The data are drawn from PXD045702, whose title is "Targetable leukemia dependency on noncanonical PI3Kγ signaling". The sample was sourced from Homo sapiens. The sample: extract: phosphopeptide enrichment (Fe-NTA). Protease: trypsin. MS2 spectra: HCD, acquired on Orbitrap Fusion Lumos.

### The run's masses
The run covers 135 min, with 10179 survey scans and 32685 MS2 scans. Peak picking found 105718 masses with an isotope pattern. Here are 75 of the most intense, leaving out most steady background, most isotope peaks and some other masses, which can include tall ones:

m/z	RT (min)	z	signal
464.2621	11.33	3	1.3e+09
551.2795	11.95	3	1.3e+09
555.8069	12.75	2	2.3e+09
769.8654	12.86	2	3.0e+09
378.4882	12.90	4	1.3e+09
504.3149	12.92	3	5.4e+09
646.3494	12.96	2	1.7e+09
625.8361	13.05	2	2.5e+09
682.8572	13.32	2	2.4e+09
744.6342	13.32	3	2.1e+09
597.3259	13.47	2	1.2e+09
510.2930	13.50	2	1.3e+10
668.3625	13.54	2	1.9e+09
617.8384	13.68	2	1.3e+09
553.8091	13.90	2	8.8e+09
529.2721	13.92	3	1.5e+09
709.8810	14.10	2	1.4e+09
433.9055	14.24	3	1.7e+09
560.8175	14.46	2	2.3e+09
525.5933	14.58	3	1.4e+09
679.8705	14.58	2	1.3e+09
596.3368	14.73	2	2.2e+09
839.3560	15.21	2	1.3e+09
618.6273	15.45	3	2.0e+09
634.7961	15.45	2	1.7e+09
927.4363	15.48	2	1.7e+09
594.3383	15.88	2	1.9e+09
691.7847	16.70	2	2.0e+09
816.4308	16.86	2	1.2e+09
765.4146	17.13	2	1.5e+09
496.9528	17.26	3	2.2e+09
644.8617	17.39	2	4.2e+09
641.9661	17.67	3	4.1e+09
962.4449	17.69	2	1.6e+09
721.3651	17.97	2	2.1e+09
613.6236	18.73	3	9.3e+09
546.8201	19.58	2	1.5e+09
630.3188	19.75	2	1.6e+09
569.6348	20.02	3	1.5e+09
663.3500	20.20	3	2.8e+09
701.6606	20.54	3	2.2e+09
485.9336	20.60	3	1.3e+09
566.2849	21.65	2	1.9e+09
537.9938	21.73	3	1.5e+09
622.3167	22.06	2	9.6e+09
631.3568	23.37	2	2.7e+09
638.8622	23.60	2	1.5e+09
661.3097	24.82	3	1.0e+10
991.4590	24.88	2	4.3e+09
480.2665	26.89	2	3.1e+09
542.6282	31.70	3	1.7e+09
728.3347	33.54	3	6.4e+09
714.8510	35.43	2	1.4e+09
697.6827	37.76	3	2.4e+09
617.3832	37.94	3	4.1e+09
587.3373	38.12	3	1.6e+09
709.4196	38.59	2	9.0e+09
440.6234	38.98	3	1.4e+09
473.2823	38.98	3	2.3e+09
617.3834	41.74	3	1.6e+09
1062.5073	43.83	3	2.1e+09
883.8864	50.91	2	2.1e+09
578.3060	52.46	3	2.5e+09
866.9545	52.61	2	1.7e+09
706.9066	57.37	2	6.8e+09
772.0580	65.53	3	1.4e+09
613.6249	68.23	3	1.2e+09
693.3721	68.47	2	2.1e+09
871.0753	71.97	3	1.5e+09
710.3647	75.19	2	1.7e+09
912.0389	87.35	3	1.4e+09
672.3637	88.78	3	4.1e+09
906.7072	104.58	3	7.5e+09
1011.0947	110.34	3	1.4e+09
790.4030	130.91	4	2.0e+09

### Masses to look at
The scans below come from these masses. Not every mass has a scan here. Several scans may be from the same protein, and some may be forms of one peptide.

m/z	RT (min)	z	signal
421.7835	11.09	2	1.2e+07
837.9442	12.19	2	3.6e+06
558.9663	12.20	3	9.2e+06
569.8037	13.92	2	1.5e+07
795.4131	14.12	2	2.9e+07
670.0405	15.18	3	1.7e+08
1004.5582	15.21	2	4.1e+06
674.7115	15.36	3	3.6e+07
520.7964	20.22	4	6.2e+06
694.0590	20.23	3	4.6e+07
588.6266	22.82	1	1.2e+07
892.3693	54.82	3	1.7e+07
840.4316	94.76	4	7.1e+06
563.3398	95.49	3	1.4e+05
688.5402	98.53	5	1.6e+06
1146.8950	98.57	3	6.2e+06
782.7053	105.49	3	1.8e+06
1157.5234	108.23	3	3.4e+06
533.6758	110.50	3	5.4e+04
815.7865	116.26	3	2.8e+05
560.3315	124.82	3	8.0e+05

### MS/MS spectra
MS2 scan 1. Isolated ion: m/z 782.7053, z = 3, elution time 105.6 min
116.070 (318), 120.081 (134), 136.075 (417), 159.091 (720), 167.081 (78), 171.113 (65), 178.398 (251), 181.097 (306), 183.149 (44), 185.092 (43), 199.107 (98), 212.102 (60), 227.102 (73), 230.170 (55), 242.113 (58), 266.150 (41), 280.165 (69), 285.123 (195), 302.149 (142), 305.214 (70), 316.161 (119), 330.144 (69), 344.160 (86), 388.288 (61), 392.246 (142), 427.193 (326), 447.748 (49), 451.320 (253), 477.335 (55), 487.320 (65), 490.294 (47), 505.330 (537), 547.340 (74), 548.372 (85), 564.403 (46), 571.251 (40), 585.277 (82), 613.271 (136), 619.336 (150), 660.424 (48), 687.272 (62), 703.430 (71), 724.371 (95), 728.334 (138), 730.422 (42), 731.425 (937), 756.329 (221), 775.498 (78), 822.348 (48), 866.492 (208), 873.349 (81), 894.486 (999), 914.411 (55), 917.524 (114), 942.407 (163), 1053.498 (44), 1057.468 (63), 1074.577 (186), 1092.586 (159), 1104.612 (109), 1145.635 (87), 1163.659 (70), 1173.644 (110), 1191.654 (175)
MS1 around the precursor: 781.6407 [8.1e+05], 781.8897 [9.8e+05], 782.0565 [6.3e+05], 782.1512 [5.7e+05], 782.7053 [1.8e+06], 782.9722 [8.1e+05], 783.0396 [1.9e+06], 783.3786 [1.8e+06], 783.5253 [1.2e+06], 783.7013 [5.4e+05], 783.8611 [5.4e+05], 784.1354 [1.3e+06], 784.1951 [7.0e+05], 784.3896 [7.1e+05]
Matched peaks:
116.070  y1
136.075  Y immonium
159.091  W immonium
171.113  internal-PT-CO
181.097  internal-PT-H2O
199.107  internal-PT
227.102  internal-PE
242.113  internal-PGS
302.149  y2
305.214  cleaved tag
392.246  b1
427.193  internal-PGSGQ
477.335  a2
487.320  b2-H2O
505.330  b2
613.271  y6-H2O
703.430  a4
728.334  y7
731.425  b4
866.492  a5
894.486  b5
1057.468  y10-H3PO4
1074.577  b7-H2O
1092.586  b7
1163.659  a8
1173.644  b8-H2O
1191.654  b8
Proposed peptide: (+304.21)-SLPEYPTVPS(+79.97)YPGSGQWP
Confidence: good, 90%
Not ruled out: (+304.21)-SLPEYPTVPSY(+79.97)PGSGQWP [speculative, 5%]
The doubt is over which residue is modified.
Source protein: Secretory carrier-associated membrane protein 4 (SCAMP4, Q969E2)

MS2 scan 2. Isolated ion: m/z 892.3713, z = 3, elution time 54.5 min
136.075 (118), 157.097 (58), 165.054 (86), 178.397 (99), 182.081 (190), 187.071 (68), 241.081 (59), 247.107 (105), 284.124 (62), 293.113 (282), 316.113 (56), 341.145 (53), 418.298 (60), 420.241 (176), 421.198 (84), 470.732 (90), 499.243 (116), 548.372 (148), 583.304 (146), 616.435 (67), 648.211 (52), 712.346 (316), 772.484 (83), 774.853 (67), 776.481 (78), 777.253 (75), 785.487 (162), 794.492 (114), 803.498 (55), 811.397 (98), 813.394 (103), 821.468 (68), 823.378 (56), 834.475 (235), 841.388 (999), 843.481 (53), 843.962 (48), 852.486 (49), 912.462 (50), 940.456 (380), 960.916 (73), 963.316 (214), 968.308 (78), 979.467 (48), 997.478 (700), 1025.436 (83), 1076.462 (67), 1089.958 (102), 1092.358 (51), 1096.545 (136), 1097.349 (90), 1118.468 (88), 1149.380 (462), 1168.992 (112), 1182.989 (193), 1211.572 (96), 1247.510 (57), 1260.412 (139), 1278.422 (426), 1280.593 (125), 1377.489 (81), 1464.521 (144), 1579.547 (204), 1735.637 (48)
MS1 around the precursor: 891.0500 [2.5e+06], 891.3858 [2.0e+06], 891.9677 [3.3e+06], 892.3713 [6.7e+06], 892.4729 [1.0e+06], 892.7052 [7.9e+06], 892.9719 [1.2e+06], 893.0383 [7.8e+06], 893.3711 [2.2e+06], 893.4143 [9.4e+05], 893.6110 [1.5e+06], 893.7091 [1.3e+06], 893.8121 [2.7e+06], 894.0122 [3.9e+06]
Matched peaks: -
Proposed peptide: unknown

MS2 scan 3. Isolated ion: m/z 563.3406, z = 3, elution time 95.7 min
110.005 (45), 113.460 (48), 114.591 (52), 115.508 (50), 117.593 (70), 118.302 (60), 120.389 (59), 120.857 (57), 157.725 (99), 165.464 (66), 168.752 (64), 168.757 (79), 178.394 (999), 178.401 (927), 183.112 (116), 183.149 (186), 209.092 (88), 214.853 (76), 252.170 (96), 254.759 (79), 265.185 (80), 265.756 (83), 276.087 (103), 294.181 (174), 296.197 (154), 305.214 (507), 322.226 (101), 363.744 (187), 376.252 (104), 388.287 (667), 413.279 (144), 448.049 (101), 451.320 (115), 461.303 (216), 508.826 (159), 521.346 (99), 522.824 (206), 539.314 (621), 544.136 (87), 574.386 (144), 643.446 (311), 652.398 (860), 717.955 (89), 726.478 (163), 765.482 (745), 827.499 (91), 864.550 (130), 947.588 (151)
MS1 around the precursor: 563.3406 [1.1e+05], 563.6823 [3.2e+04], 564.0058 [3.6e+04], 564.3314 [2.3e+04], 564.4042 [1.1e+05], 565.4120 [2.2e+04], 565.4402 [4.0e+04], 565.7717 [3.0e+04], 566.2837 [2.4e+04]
Matched peaks: -
Proposed peptide: not identified

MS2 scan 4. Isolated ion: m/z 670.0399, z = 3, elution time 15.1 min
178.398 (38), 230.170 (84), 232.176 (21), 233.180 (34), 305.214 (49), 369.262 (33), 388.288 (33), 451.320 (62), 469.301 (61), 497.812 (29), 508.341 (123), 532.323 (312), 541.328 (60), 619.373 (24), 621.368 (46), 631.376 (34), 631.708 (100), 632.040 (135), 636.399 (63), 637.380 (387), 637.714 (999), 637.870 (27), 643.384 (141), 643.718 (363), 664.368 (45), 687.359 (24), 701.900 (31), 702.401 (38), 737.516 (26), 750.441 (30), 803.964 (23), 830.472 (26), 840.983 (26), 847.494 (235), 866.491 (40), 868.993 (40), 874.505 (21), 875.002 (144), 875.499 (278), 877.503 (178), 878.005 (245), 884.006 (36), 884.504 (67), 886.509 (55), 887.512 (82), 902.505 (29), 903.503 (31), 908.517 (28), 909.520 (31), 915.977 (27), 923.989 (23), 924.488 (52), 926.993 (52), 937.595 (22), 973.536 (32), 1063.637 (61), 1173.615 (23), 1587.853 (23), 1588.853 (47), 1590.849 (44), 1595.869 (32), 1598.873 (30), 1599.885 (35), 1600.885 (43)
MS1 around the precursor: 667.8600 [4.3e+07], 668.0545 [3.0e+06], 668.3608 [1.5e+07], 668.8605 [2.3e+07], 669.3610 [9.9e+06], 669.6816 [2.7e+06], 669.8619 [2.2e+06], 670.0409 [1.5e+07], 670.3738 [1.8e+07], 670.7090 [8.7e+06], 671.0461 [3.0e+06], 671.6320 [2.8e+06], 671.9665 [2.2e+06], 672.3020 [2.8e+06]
Matched peaks:
305.214  cleaved tag
369.262  b1++
451.320  y1
469.301  b3++
497.812  b4++
508.341  y2
532.323  b5-H3PO4++
619.373  y3-NH3
636.399  y3
637.380  prec-H3PO4+++
637.870  b7-H3PO4++
664.368  prec-NH3+++
701.900  b8-H3PO4++
702.401  b8-H3PO4++ isotope
737.516  b1
750.441  y4
830.472  y5-NH3
847.494  y5
937.595  b3
973.536  y7-H3PO4
1063.637  b5-H3PO4
1173.615  y9-H3PO4
Proposed peptide: (+304.21)-K(+304.21)AEGS(+79.97)PNQGK(+304.21)
Confidence: firm, 99%
Source protein: Ribosome-binding protein 1 (RRBP1, Q9P2E9)

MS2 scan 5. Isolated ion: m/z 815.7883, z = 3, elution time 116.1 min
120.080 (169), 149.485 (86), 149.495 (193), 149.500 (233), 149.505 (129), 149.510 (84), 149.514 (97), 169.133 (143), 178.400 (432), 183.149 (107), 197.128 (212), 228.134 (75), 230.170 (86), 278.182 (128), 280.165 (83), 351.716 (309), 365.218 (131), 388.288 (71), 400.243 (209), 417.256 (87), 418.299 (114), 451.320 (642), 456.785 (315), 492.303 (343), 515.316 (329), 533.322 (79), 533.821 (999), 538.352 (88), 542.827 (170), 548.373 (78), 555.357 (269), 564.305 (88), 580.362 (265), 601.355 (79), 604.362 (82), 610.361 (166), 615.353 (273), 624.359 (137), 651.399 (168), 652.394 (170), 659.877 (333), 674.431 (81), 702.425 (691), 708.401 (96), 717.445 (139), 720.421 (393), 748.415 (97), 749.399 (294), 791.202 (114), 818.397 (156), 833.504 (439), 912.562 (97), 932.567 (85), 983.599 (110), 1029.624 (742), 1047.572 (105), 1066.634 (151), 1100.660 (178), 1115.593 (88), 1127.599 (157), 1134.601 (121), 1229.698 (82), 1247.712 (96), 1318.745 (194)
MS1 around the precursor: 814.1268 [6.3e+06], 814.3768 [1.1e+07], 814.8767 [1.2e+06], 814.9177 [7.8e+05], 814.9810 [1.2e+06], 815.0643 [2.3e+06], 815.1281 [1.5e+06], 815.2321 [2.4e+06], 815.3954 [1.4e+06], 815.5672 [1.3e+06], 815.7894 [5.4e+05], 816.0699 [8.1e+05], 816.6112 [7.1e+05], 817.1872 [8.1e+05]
Matched peaks:
120.080  F immonium
169.133  internal-PV-CO
197.128  internal-PV
278.182  b2++
351.716  b3++
400.243  b4++
417.256  y5-H3PO4++
418.299  b1
451.320  y1
456.785  b5++
492.303  b6++
515.316  y7-H3PO4++
533.821  b7-H2O++
542.827  b7++
555.357  b2
564.305  y7++
580.362  y2
615.353  b8-H2O++
624.359  b8++
651.399  y3
659.877  b9++
674.431  a3
702.425  b3
708.401  b10++
720.421  y4-H3PO4
818.397  y4
833.504  y5-H3PO4
912.562  b5
932.567  y6-H3PO4
983.599  b6
1029.624  y7-H3PO4
1066.634  b7-H2O
1100.660  y8-H3PO4
1127.599  y7
1229.698  b8-H2O
1247.712  b8
1318.745  b9
Proposed peptide: (+304.21)-IHFPLATYAPVIS(+79.97)AEK(+304.21)
Confidence: firm, 99%
Source protein: Tubulin alpha-1B chain (TUBA1B, P68363) (or a close relative)

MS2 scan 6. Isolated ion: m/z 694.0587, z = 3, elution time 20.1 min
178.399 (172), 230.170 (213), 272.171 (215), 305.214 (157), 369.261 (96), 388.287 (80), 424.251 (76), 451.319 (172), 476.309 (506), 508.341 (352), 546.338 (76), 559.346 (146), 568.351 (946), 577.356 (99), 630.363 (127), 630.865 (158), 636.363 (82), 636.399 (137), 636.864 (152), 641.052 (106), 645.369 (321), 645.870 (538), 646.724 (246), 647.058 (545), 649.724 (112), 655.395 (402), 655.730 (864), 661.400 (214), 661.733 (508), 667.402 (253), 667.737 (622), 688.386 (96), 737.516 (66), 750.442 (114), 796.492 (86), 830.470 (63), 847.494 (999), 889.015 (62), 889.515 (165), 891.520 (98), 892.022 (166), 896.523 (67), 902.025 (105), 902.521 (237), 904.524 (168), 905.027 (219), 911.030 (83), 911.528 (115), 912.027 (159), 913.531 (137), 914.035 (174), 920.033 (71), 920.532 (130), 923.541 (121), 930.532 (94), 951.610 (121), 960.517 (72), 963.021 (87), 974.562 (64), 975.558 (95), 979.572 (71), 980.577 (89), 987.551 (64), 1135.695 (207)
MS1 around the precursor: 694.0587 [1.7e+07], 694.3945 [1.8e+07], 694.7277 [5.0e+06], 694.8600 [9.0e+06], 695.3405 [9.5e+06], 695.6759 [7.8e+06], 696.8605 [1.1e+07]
Matched peaks:
305.214  cleaved tag
369.261  b1++
424.251  y5++
451.319  y1
476.309  b3++
508.341  y2
568.351  b5-H3PO4++
636.399  y3
661.400  prec-H3PO4+++
688.386  prec-NH3+++
737.516  b1
750.442  y4
830.470  y5-NH3
847.494  y5
930.532  y6-H3PO4
951.610  b3
1135.695  b5-H3PO4
Proposed peptide: (+304.21)-K(+304.21)VDTT(+79.97)PNQGK(+304.21)
Confidence: good, 90%
Not ruled out: (+304.21)-K(+304.21)VDT(+79.97)TPNQGK(+304.21) [speculative, 10%]
The doubt is over which residue is modified.
Source protein: Ribosome-binding protein 1 (RRBP1, Q9P2E9)

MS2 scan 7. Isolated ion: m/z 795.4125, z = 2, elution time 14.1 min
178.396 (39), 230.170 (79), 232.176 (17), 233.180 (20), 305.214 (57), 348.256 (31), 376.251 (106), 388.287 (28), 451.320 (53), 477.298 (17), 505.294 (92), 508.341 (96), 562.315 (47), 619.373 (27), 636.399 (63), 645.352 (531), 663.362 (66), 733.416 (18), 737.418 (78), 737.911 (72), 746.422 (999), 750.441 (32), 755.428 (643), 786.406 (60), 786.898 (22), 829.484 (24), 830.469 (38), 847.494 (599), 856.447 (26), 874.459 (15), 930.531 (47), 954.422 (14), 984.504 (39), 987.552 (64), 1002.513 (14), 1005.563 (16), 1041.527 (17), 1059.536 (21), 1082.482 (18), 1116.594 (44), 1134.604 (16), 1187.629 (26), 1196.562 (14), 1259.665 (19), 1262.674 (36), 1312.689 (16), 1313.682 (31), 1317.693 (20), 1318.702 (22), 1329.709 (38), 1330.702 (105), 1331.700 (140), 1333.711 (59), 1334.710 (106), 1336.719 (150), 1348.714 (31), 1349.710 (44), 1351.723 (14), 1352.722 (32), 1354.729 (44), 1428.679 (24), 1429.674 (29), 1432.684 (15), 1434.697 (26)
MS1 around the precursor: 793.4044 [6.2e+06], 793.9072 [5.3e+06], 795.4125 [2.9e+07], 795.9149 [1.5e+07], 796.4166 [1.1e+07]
Matched peaks:
305.214  cleaved tag
348.256  a1
376.251  b1
451.320  y1
477.298  a2
505.294  b2
508.341  y2
562.315  b3
619.373  y3-NH3
636.399  y3
645.352  b4-H3PO4
733.416  y4-NH3
746.422  prec-H3PO4++
750.441  y4
786.406  prec-H2O++
786.898  prec-NH3++
830.469  y5-NH3
847.494  y5
856.447  b6-H3PO4
930.531  y6-H3PO4
954.422  b6
984.504  b7-H3PO4
987.552  y7-H3PO4
1041.527  b8-H3PO4
1082.482  b7
1116.594  y8-H3PO4
1196.562  y8-H2O
Proposed peptide: (+304.21)-AEGT(+79.97)PNQGK(+304.21)
Confidence: firm, 99%
Source protein: Ribosome-binding protein 1 (RRBP1, Q9P2E9)

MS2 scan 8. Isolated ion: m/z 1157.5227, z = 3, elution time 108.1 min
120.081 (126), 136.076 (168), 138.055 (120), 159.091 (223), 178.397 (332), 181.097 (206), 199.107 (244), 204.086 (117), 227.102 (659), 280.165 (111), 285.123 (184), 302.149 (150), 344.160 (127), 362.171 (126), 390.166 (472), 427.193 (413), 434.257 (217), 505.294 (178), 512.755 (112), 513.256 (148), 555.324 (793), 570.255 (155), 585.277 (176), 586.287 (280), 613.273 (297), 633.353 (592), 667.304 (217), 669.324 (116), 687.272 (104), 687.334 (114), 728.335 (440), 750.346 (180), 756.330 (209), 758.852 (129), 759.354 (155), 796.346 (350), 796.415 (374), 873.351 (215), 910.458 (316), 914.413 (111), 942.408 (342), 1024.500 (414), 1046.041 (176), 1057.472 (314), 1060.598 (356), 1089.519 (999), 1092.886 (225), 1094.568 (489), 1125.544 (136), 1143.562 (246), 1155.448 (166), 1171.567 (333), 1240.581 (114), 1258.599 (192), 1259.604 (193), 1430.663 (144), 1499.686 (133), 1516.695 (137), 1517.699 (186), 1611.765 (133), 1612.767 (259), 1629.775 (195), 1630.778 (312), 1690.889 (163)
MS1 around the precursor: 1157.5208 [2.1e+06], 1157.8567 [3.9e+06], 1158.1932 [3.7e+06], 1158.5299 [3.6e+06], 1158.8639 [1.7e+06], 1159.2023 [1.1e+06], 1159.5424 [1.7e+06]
Relative to scan 1, this peptide measures about 1124.45 Da heavier. Shared peaks include that scan's y2 and y7. Shifted by that mass: scan 1's b1 to 1516.695 (b11 here), b2 to 1629.775 (b12 here).
Matched peaks:
120.081  F immonium
136.076  Y immonium
159.091  W immonium
302.149  y2
344.160  internal-YPT-H2O
362.171  internal-YPT
390.166  internal-PEY
427.193  internal-PGSGQ
434.257  b1
505.294  b2
613.273  y6-H2O
633.353  b3
687.334  internal-PEYPTV
728.335  y7
796.415  b4
910.458  b5
1024.500  b6
1057.472  y10-H3PO4
1155.448  y10
1171.567  b7
1240.581  b8-H2O
1258.599  b8
1259.604  b8 isotope
1516.695  b11
1517.699  y14-H3PO4
1611.765  b12-H2O
1612.767  b12-NH3
1629.775  b12
1630.778  b12 isotope
Proposed peptide: (+304.21)-EAQYNNFSGNSLPEYPTVPS(+79.97)YPGSGQWP
Confidence: fair, 80%
Not ruled out: (+304.21)-EAQYNNFSGNSLPEYPTVPSY(+79.97)PGSGQWP [speculative, 5%]; (+304.21)-EAQYNNFSGNSLPEYPT(+79.97)VPSYPGSGQWP [speculative, 5%]; (+304.21)-EAQYNNFSGNSLPEYPTVPSYPGS(+79.97)GQWP [speculative, 5%]
The doubt is over which residue is modified.
Source protein: Secretory carrier-associated membrane protein 4 (SCAMP4, Q969E2)

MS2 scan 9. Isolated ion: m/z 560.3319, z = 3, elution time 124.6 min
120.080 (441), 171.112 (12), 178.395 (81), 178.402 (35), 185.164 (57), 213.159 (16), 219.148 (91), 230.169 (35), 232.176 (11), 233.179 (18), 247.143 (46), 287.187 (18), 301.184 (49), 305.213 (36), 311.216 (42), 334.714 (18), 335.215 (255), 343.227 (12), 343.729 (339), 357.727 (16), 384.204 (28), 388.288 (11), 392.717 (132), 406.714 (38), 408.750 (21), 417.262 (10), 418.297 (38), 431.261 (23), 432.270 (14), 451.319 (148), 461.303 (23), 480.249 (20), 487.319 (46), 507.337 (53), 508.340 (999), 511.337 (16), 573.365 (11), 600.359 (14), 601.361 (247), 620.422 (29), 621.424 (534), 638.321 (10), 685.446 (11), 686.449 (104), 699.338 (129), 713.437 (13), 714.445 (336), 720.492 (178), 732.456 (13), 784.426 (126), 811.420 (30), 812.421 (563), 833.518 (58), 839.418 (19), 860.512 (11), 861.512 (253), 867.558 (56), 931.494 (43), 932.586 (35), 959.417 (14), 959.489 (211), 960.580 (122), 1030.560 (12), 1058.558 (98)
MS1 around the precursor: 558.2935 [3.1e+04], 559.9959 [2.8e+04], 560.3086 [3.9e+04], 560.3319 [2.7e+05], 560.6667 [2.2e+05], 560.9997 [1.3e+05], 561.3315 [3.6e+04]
Matched peaks:
120.080  F immonium
171.112  internal-IG
185.164  internal-VI-CO
213.159  internal-VI
219.148  internal-FV-CO
247.143  internal-FV
305.213  cleaved tag
311.216  y3++
418.297  b1
451.319  y1
487.319  b2-H3PO4
508.340  y2
601.361  b3-H3PO4
621.424  y3
699.338  b3
714.445  b4-H3PO4
720.492  y4
784.426  a4
812.421  b4
861.512  b5-H3PO4
867.558  y5
931.494  a5
959.489  b5
960.580  b6-H3PO4
1030.560  a6
1058.558  b6
Proposed peptide: (+304.21)-LS(+79.97)NIFVIGK(+304.21)
Confidence: firm, 99%
Source protein: Small ribosomal subunit protein eS4, X isoform (RPS4X, P62701)

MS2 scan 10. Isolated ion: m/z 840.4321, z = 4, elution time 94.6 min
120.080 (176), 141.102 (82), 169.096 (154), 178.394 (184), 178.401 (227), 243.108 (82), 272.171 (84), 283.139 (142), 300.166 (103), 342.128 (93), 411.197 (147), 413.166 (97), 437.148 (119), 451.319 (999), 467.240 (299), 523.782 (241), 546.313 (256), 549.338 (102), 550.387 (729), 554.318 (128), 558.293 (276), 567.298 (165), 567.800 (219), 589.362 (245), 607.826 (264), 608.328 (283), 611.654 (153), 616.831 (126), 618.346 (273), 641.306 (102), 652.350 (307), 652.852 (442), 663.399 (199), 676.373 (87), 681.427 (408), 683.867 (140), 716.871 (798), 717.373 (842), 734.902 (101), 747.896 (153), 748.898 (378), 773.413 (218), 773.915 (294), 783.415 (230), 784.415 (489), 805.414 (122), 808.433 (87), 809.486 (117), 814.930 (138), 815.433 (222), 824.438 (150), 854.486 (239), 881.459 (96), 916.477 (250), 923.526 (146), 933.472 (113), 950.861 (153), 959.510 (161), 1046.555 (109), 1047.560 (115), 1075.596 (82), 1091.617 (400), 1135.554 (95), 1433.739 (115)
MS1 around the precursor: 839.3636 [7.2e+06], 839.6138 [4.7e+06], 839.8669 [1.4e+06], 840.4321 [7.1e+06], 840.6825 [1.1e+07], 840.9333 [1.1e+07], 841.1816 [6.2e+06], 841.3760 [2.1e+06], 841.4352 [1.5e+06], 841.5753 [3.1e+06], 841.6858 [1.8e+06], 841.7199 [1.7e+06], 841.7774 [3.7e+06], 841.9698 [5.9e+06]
Matched peaks:
120.080  F immonium
141.102  internal-PA-CO
169.096  internal-PA
243.108  internal-NQ
283.139  internal-PAN
411.197  internal-PANQ
437.148  internal-C(+57.02)FE
451.319  y1
467.240  b5++
523.782  b6++
546.313  y7++
550.387  y2
558.293  b7-H2O++
567.298  b7++
567.800  b7++ isotope
607.826  b8-H2O++
608.328  b8-H2O++ isotope
616.831  b8++
641.306  internal-PANQMV
652.350  b9++
652.852  b9++ isotope
676.373  b3
681.427  y3
716.871  b10++
717.373  b10++ isotope
773.413  b11++
773.915  b11++ isotope
805.414  b4
809.486  y4
814.930  b12-H2O++
815.433  b12-H2O++ isotope
916.477  b14++
923.526  y5
933.472  b5
1046.555  b6
1047.560  b6 isotope
1091.617  y7
Proposed peptide: (+304.21)-AYHEQLSVAEITNAC(+57.02)FEPANQMVK(+304.21)
Confidence: firm, 99%
Source protein: Tubulin alpha-1B chain (TUBA1B, P68363) (or a close relative)

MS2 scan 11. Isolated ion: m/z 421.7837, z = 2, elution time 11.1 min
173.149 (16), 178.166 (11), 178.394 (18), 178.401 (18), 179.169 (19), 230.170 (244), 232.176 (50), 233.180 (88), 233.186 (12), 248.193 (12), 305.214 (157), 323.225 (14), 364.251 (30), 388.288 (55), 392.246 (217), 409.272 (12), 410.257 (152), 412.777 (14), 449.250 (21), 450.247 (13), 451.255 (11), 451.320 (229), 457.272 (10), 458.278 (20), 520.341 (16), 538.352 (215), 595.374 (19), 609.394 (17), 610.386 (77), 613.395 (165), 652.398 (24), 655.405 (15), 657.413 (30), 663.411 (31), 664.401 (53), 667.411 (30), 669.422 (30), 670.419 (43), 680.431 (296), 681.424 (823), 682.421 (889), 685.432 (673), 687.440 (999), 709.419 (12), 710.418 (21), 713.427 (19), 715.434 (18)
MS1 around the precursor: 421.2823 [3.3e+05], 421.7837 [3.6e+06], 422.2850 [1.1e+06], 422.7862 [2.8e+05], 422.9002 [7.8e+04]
Matched peaks: -
Proposed peptide: unassigned

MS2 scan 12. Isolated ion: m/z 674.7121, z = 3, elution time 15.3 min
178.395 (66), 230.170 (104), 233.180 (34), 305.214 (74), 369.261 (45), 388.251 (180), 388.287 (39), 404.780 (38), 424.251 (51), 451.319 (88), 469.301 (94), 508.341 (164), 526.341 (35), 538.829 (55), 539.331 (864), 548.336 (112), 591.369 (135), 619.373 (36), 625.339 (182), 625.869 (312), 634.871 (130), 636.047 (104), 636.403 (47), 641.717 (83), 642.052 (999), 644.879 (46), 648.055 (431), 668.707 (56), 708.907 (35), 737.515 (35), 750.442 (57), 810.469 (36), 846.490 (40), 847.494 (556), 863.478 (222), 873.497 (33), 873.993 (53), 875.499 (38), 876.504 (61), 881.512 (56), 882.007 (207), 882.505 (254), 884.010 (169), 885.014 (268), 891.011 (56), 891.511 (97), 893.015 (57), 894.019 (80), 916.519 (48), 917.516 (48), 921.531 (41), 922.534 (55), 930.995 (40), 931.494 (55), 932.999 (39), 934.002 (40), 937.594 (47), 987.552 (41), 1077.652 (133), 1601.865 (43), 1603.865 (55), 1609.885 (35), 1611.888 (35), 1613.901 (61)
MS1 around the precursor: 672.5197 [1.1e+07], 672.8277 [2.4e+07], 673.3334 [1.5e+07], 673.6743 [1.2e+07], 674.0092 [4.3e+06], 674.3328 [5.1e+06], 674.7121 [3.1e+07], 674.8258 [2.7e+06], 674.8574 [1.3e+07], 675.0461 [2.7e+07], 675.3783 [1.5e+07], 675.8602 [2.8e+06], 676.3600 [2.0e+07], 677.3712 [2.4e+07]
Against scan 7, the neutral mass is about 432.30 Da heavier. The peaks in common include scan 7's y1, y2, y3, y4 and y5. Shifted by that mass: scan 7's b2 to 937.594 (b3 here).
Matched peaks:
305.214  cleaved tag
369.261  b1++
404.780  b2++
424.251  y5++
451.319  y1
469.301  b3++
508.341  y2
539.331  b5-H3PO4++
619.373  y3-NH3
636.403  y3
642.052  prec-H3PO4+++
644.879  b7-H3PO4++
668.707  prec-H2O+++
708.907  b8-H3PO4++
737.515  b1
750.442  y4
847.494  y5
937.594  b3
987.552  y7-H3PO4
1077.652  b5-H3PO4
Proposed peptide: (+304.21)-K(+304.21)AEGT(+79.97)PNQGK(+304.21)
Confidence: firm, 99%
Source protein: Ribosome-binding protein 1 (RRBP1, Q9P2E9)

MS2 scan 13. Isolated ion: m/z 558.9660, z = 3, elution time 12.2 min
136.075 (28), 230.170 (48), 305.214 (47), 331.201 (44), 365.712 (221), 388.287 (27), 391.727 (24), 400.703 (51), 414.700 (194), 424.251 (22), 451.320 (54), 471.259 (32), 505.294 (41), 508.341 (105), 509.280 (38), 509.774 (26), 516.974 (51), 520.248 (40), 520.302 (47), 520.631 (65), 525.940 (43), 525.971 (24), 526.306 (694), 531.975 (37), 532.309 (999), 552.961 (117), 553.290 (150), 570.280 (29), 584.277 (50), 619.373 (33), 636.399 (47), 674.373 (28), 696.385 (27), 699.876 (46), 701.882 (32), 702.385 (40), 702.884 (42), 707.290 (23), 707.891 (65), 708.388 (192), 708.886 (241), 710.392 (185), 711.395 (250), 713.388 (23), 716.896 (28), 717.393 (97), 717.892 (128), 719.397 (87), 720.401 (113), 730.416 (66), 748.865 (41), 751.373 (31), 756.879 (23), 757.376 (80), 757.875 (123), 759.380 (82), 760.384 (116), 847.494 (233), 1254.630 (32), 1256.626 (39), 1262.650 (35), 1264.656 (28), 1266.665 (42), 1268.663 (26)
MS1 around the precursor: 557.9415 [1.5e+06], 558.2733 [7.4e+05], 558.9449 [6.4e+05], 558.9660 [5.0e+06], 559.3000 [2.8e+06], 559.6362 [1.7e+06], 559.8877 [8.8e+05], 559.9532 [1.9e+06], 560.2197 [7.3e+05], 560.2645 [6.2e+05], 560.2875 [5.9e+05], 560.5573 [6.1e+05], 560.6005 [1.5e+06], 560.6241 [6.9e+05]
Matched peaks:
305.214  cleaved tag
331.201  b3++
365.712  b4-H3PO4++
414.700  b4++
424.251  y5++
451.320  y1
471.259  b6-H3PO4++
505.294  b2
508.341  y2
520.248  b6++
526.306  prec-H3PO4+++
552.961  prec-H2O+++
553.290  prec-NH3+++
584.277  b7++
619.373  y3-NH3
636.399  y3
730.416  b4-H3PO4
847.494  y5
Proposed peptide: (+304.21)-AERS(+79.97)PNQGK(+304.21)
Confidence: firm, 99%
Source protein: Ribosome-binding protein 1 (RRBP1, Q9P2E9)

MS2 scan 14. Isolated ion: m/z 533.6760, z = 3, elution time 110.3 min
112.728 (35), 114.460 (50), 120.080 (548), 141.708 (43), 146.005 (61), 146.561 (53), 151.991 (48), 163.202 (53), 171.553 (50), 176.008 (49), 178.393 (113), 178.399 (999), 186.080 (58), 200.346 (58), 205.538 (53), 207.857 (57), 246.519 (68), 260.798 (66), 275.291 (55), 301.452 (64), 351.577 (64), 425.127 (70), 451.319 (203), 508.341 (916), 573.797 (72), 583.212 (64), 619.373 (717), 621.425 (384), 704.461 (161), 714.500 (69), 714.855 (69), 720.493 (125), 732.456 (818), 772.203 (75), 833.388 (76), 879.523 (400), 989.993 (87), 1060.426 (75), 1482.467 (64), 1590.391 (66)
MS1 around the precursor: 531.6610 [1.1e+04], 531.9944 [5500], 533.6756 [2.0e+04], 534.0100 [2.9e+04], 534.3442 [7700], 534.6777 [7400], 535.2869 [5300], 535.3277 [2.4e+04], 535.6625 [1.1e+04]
Against scan 9, this peptide measures about 79.97 Da lighter. Recurring here: that scan's y1, y2, y3 and y4. Shifted by that mass: scan 9's b3 to 619.373, b4 to 732.456, b5 to 879.523.
Matched peaks:
120.080  F immonium
451.319  y1
508.341  y2
619.373  b3
621.425  y3
704.461  a4
720.493  y4
732.456  b4
879.523  b5
Proposed peptide: (+304.21)-LSNIFVIGK(+304.21)
Confidence: firm, 98%
Source protein: Small ribosomal subunit protein eS4, X isoform (RPS4X, P62701)

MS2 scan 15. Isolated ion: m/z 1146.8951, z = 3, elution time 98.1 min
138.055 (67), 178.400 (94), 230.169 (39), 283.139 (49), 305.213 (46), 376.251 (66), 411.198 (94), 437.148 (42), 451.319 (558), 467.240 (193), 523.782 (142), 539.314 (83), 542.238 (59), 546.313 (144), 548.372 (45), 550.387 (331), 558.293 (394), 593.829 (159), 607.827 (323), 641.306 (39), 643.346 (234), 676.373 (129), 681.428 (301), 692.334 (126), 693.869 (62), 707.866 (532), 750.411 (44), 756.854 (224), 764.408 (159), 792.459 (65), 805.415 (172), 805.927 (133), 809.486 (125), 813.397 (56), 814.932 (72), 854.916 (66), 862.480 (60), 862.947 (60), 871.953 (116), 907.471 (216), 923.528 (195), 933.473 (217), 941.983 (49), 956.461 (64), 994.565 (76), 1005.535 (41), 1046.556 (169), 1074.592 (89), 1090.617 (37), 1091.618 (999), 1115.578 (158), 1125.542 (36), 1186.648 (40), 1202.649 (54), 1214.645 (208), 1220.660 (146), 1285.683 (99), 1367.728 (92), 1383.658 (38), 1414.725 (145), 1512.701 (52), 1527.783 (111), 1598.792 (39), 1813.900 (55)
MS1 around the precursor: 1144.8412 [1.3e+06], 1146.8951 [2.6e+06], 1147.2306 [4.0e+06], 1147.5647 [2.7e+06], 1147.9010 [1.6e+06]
Relative to scan 10, the neutral mass is about 79.96 Da heavier. Recurring here: scan 10's b6++, y1, y2, y3, y4, y5, y7 and y7++. Shifted by that mass, divided by the ion's charge: that scan's b9++ to 692.334, b10++ to 756.854, b11++ to 813.397, b14++ to 956.461.
Matched peaks:
283.139  internal-PAN
305.213  cleaved tag
376.251  b1
411.198  internal-PANQ
437.148  internal-C(+57.02)FE
451.319  y1
467.240  b5++
523.782  b6++
539.314  b2
542.238  internal-PANQM
546.313  y7++
550.387  y2
558.293  b7-H3PO4++
607.827  b8-H3PO4++
641.306  internal-PANQMV
643.346  b9-H3PO4++
676.373  b3
681.428  y3
692.334  b9++
707.866  b10-H3PO4++
756.854  b10++
764.408  b11-H3PO4++
792.459  y4-NH3
805.415  b4
809.486  y4
813.397  b11++
814.932  b12-H3PO4++
854.916  b12-H2O++
871.953  b13-H3PO4++
907.471  b14-H3PO4++
923.528  y5
933.473  b5
956.461  b14++
994.565  y6
1046.556  b6
1074.592  y7-NH3
1091.618  y7
1115.578  b7-H3PO4
1125.542  b17-H3PO4++
1202.649  y8-H2O
1214.645  b8-H3PO4
1220.660  y8
1285.683  b9-H3PO4
1367.728  y9
1383.658  b9
1414.725  b10-H3PO4
1512.701  b10
1598.792  y11
1813.900  y13
Proposed peptide: (+304.21)-AYHEQLS(+79.97)VAEITNAC(+57.02)FEPANQMVK(+304.21)
Confidence: firm, 99%
Source protein: Tubulin alpha-1B chain (TUBA1B, P68363) (or a close relative)

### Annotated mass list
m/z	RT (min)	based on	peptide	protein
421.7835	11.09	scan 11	unassigned	-
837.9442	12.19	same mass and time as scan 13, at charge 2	(+304.21)-AERS(+79.97)PNQGK(+304.21)	RRBP1
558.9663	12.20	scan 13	(+304.21)-AERS(+79.97)PNQGK(+304.21)	RRBP1
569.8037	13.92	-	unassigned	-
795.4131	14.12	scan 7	(+304.21)-AEGT(+79.97)PNQGK(+304.21)	RRBP1
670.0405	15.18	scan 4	(+304.21)-K(+304.21)AEGS(+79.97)PNQGK(+304.21)	RRBP1
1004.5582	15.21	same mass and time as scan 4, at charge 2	(+304.21)-K(+304.21)AEGS(+79.97)PNQGK(+304.21)	RRBP1
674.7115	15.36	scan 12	(+304.21)-K(+304.21)AEGT(+79.97)PNQGK(+304.21)	RRBP1
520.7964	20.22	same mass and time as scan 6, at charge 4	(+304.21)-K(+304.21)VDTT(+79.97)PNQGK(+304.21) (site uncertain)	RRBP1
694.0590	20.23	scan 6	(+304.21)-K(+304.21)VDTT(+79.97)PNQGK(+304.21) (site uncertain)	RRBP1
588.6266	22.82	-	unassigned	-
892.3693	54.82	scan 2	unassigned	-
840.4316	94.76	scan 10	(+304.21)-AYHEQLSVAEITNAC(+57.02)FEPANQMVK(+304.21)	TUBA1B (or a close relative)
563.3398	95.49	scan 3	unassigned	-
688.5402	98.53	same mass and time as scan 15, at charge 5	(+304.21)-AYHEQLS(+79.97)VAEITNAC(+57.02)FEPANQMVK(+304.21)	TUBA1B (or a close relative)
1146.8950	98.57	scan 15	(+304.21)-AYHEQLS(+79.97)VAEITNAC(+57.02)FEPANQMVK(+304.21)	TUBA1B (or a close relative)
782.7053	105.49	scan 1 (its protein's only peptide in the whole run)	(+304.21)-SLPEYPTVPS(+79.97)YPGSGQWP (site uncertain)	SCAMP4 (rests on one peptide)
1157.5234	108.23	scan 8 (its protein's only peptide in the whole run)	(+304.21)-EAQYNNFSGNSLPEYPTVPS(+79.97)YPGSGQWP (site uncertain)	SCAMP4 (rests on one peptide)
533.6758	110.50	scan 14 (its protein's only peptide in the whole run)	(+304.21)-LSNIFVIGK(+304.21)	RPS4X (rests on one peptide)
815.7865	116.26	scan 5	(+304.21)-IHFPLATYAPVIS(+79.97)AEK(+304.21)	TUBA1B (or a close relative)
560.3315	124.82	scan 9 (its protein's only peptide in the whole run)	(+304.21)-LS(+79.97)NIFVIGK(+304.21)	RPS4X (rests on one peptide)

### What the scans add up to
- Scans 1 and 8: 2 peptides of Secretory carrier-associated membrane protein 4 (SCAMP4, Q969E2). These scans cover residues 202-229 of its 229 residues.
- Scans 4, 6, 7, 12 and 13: 5 peptides of Ribosome-binding protein 1 (RRBP1, Q9P2E9). These scans cover residues 221-230, 271-280, 530-538 and 579-588 of its 1410 residues.
- Scans 5, 10 and 15: 2 peptides of Tubulin alpha-1B chain (TUBA1B, P68363). These scans cover residues 265-304 of its 451 residues. Each could also come from a close relative.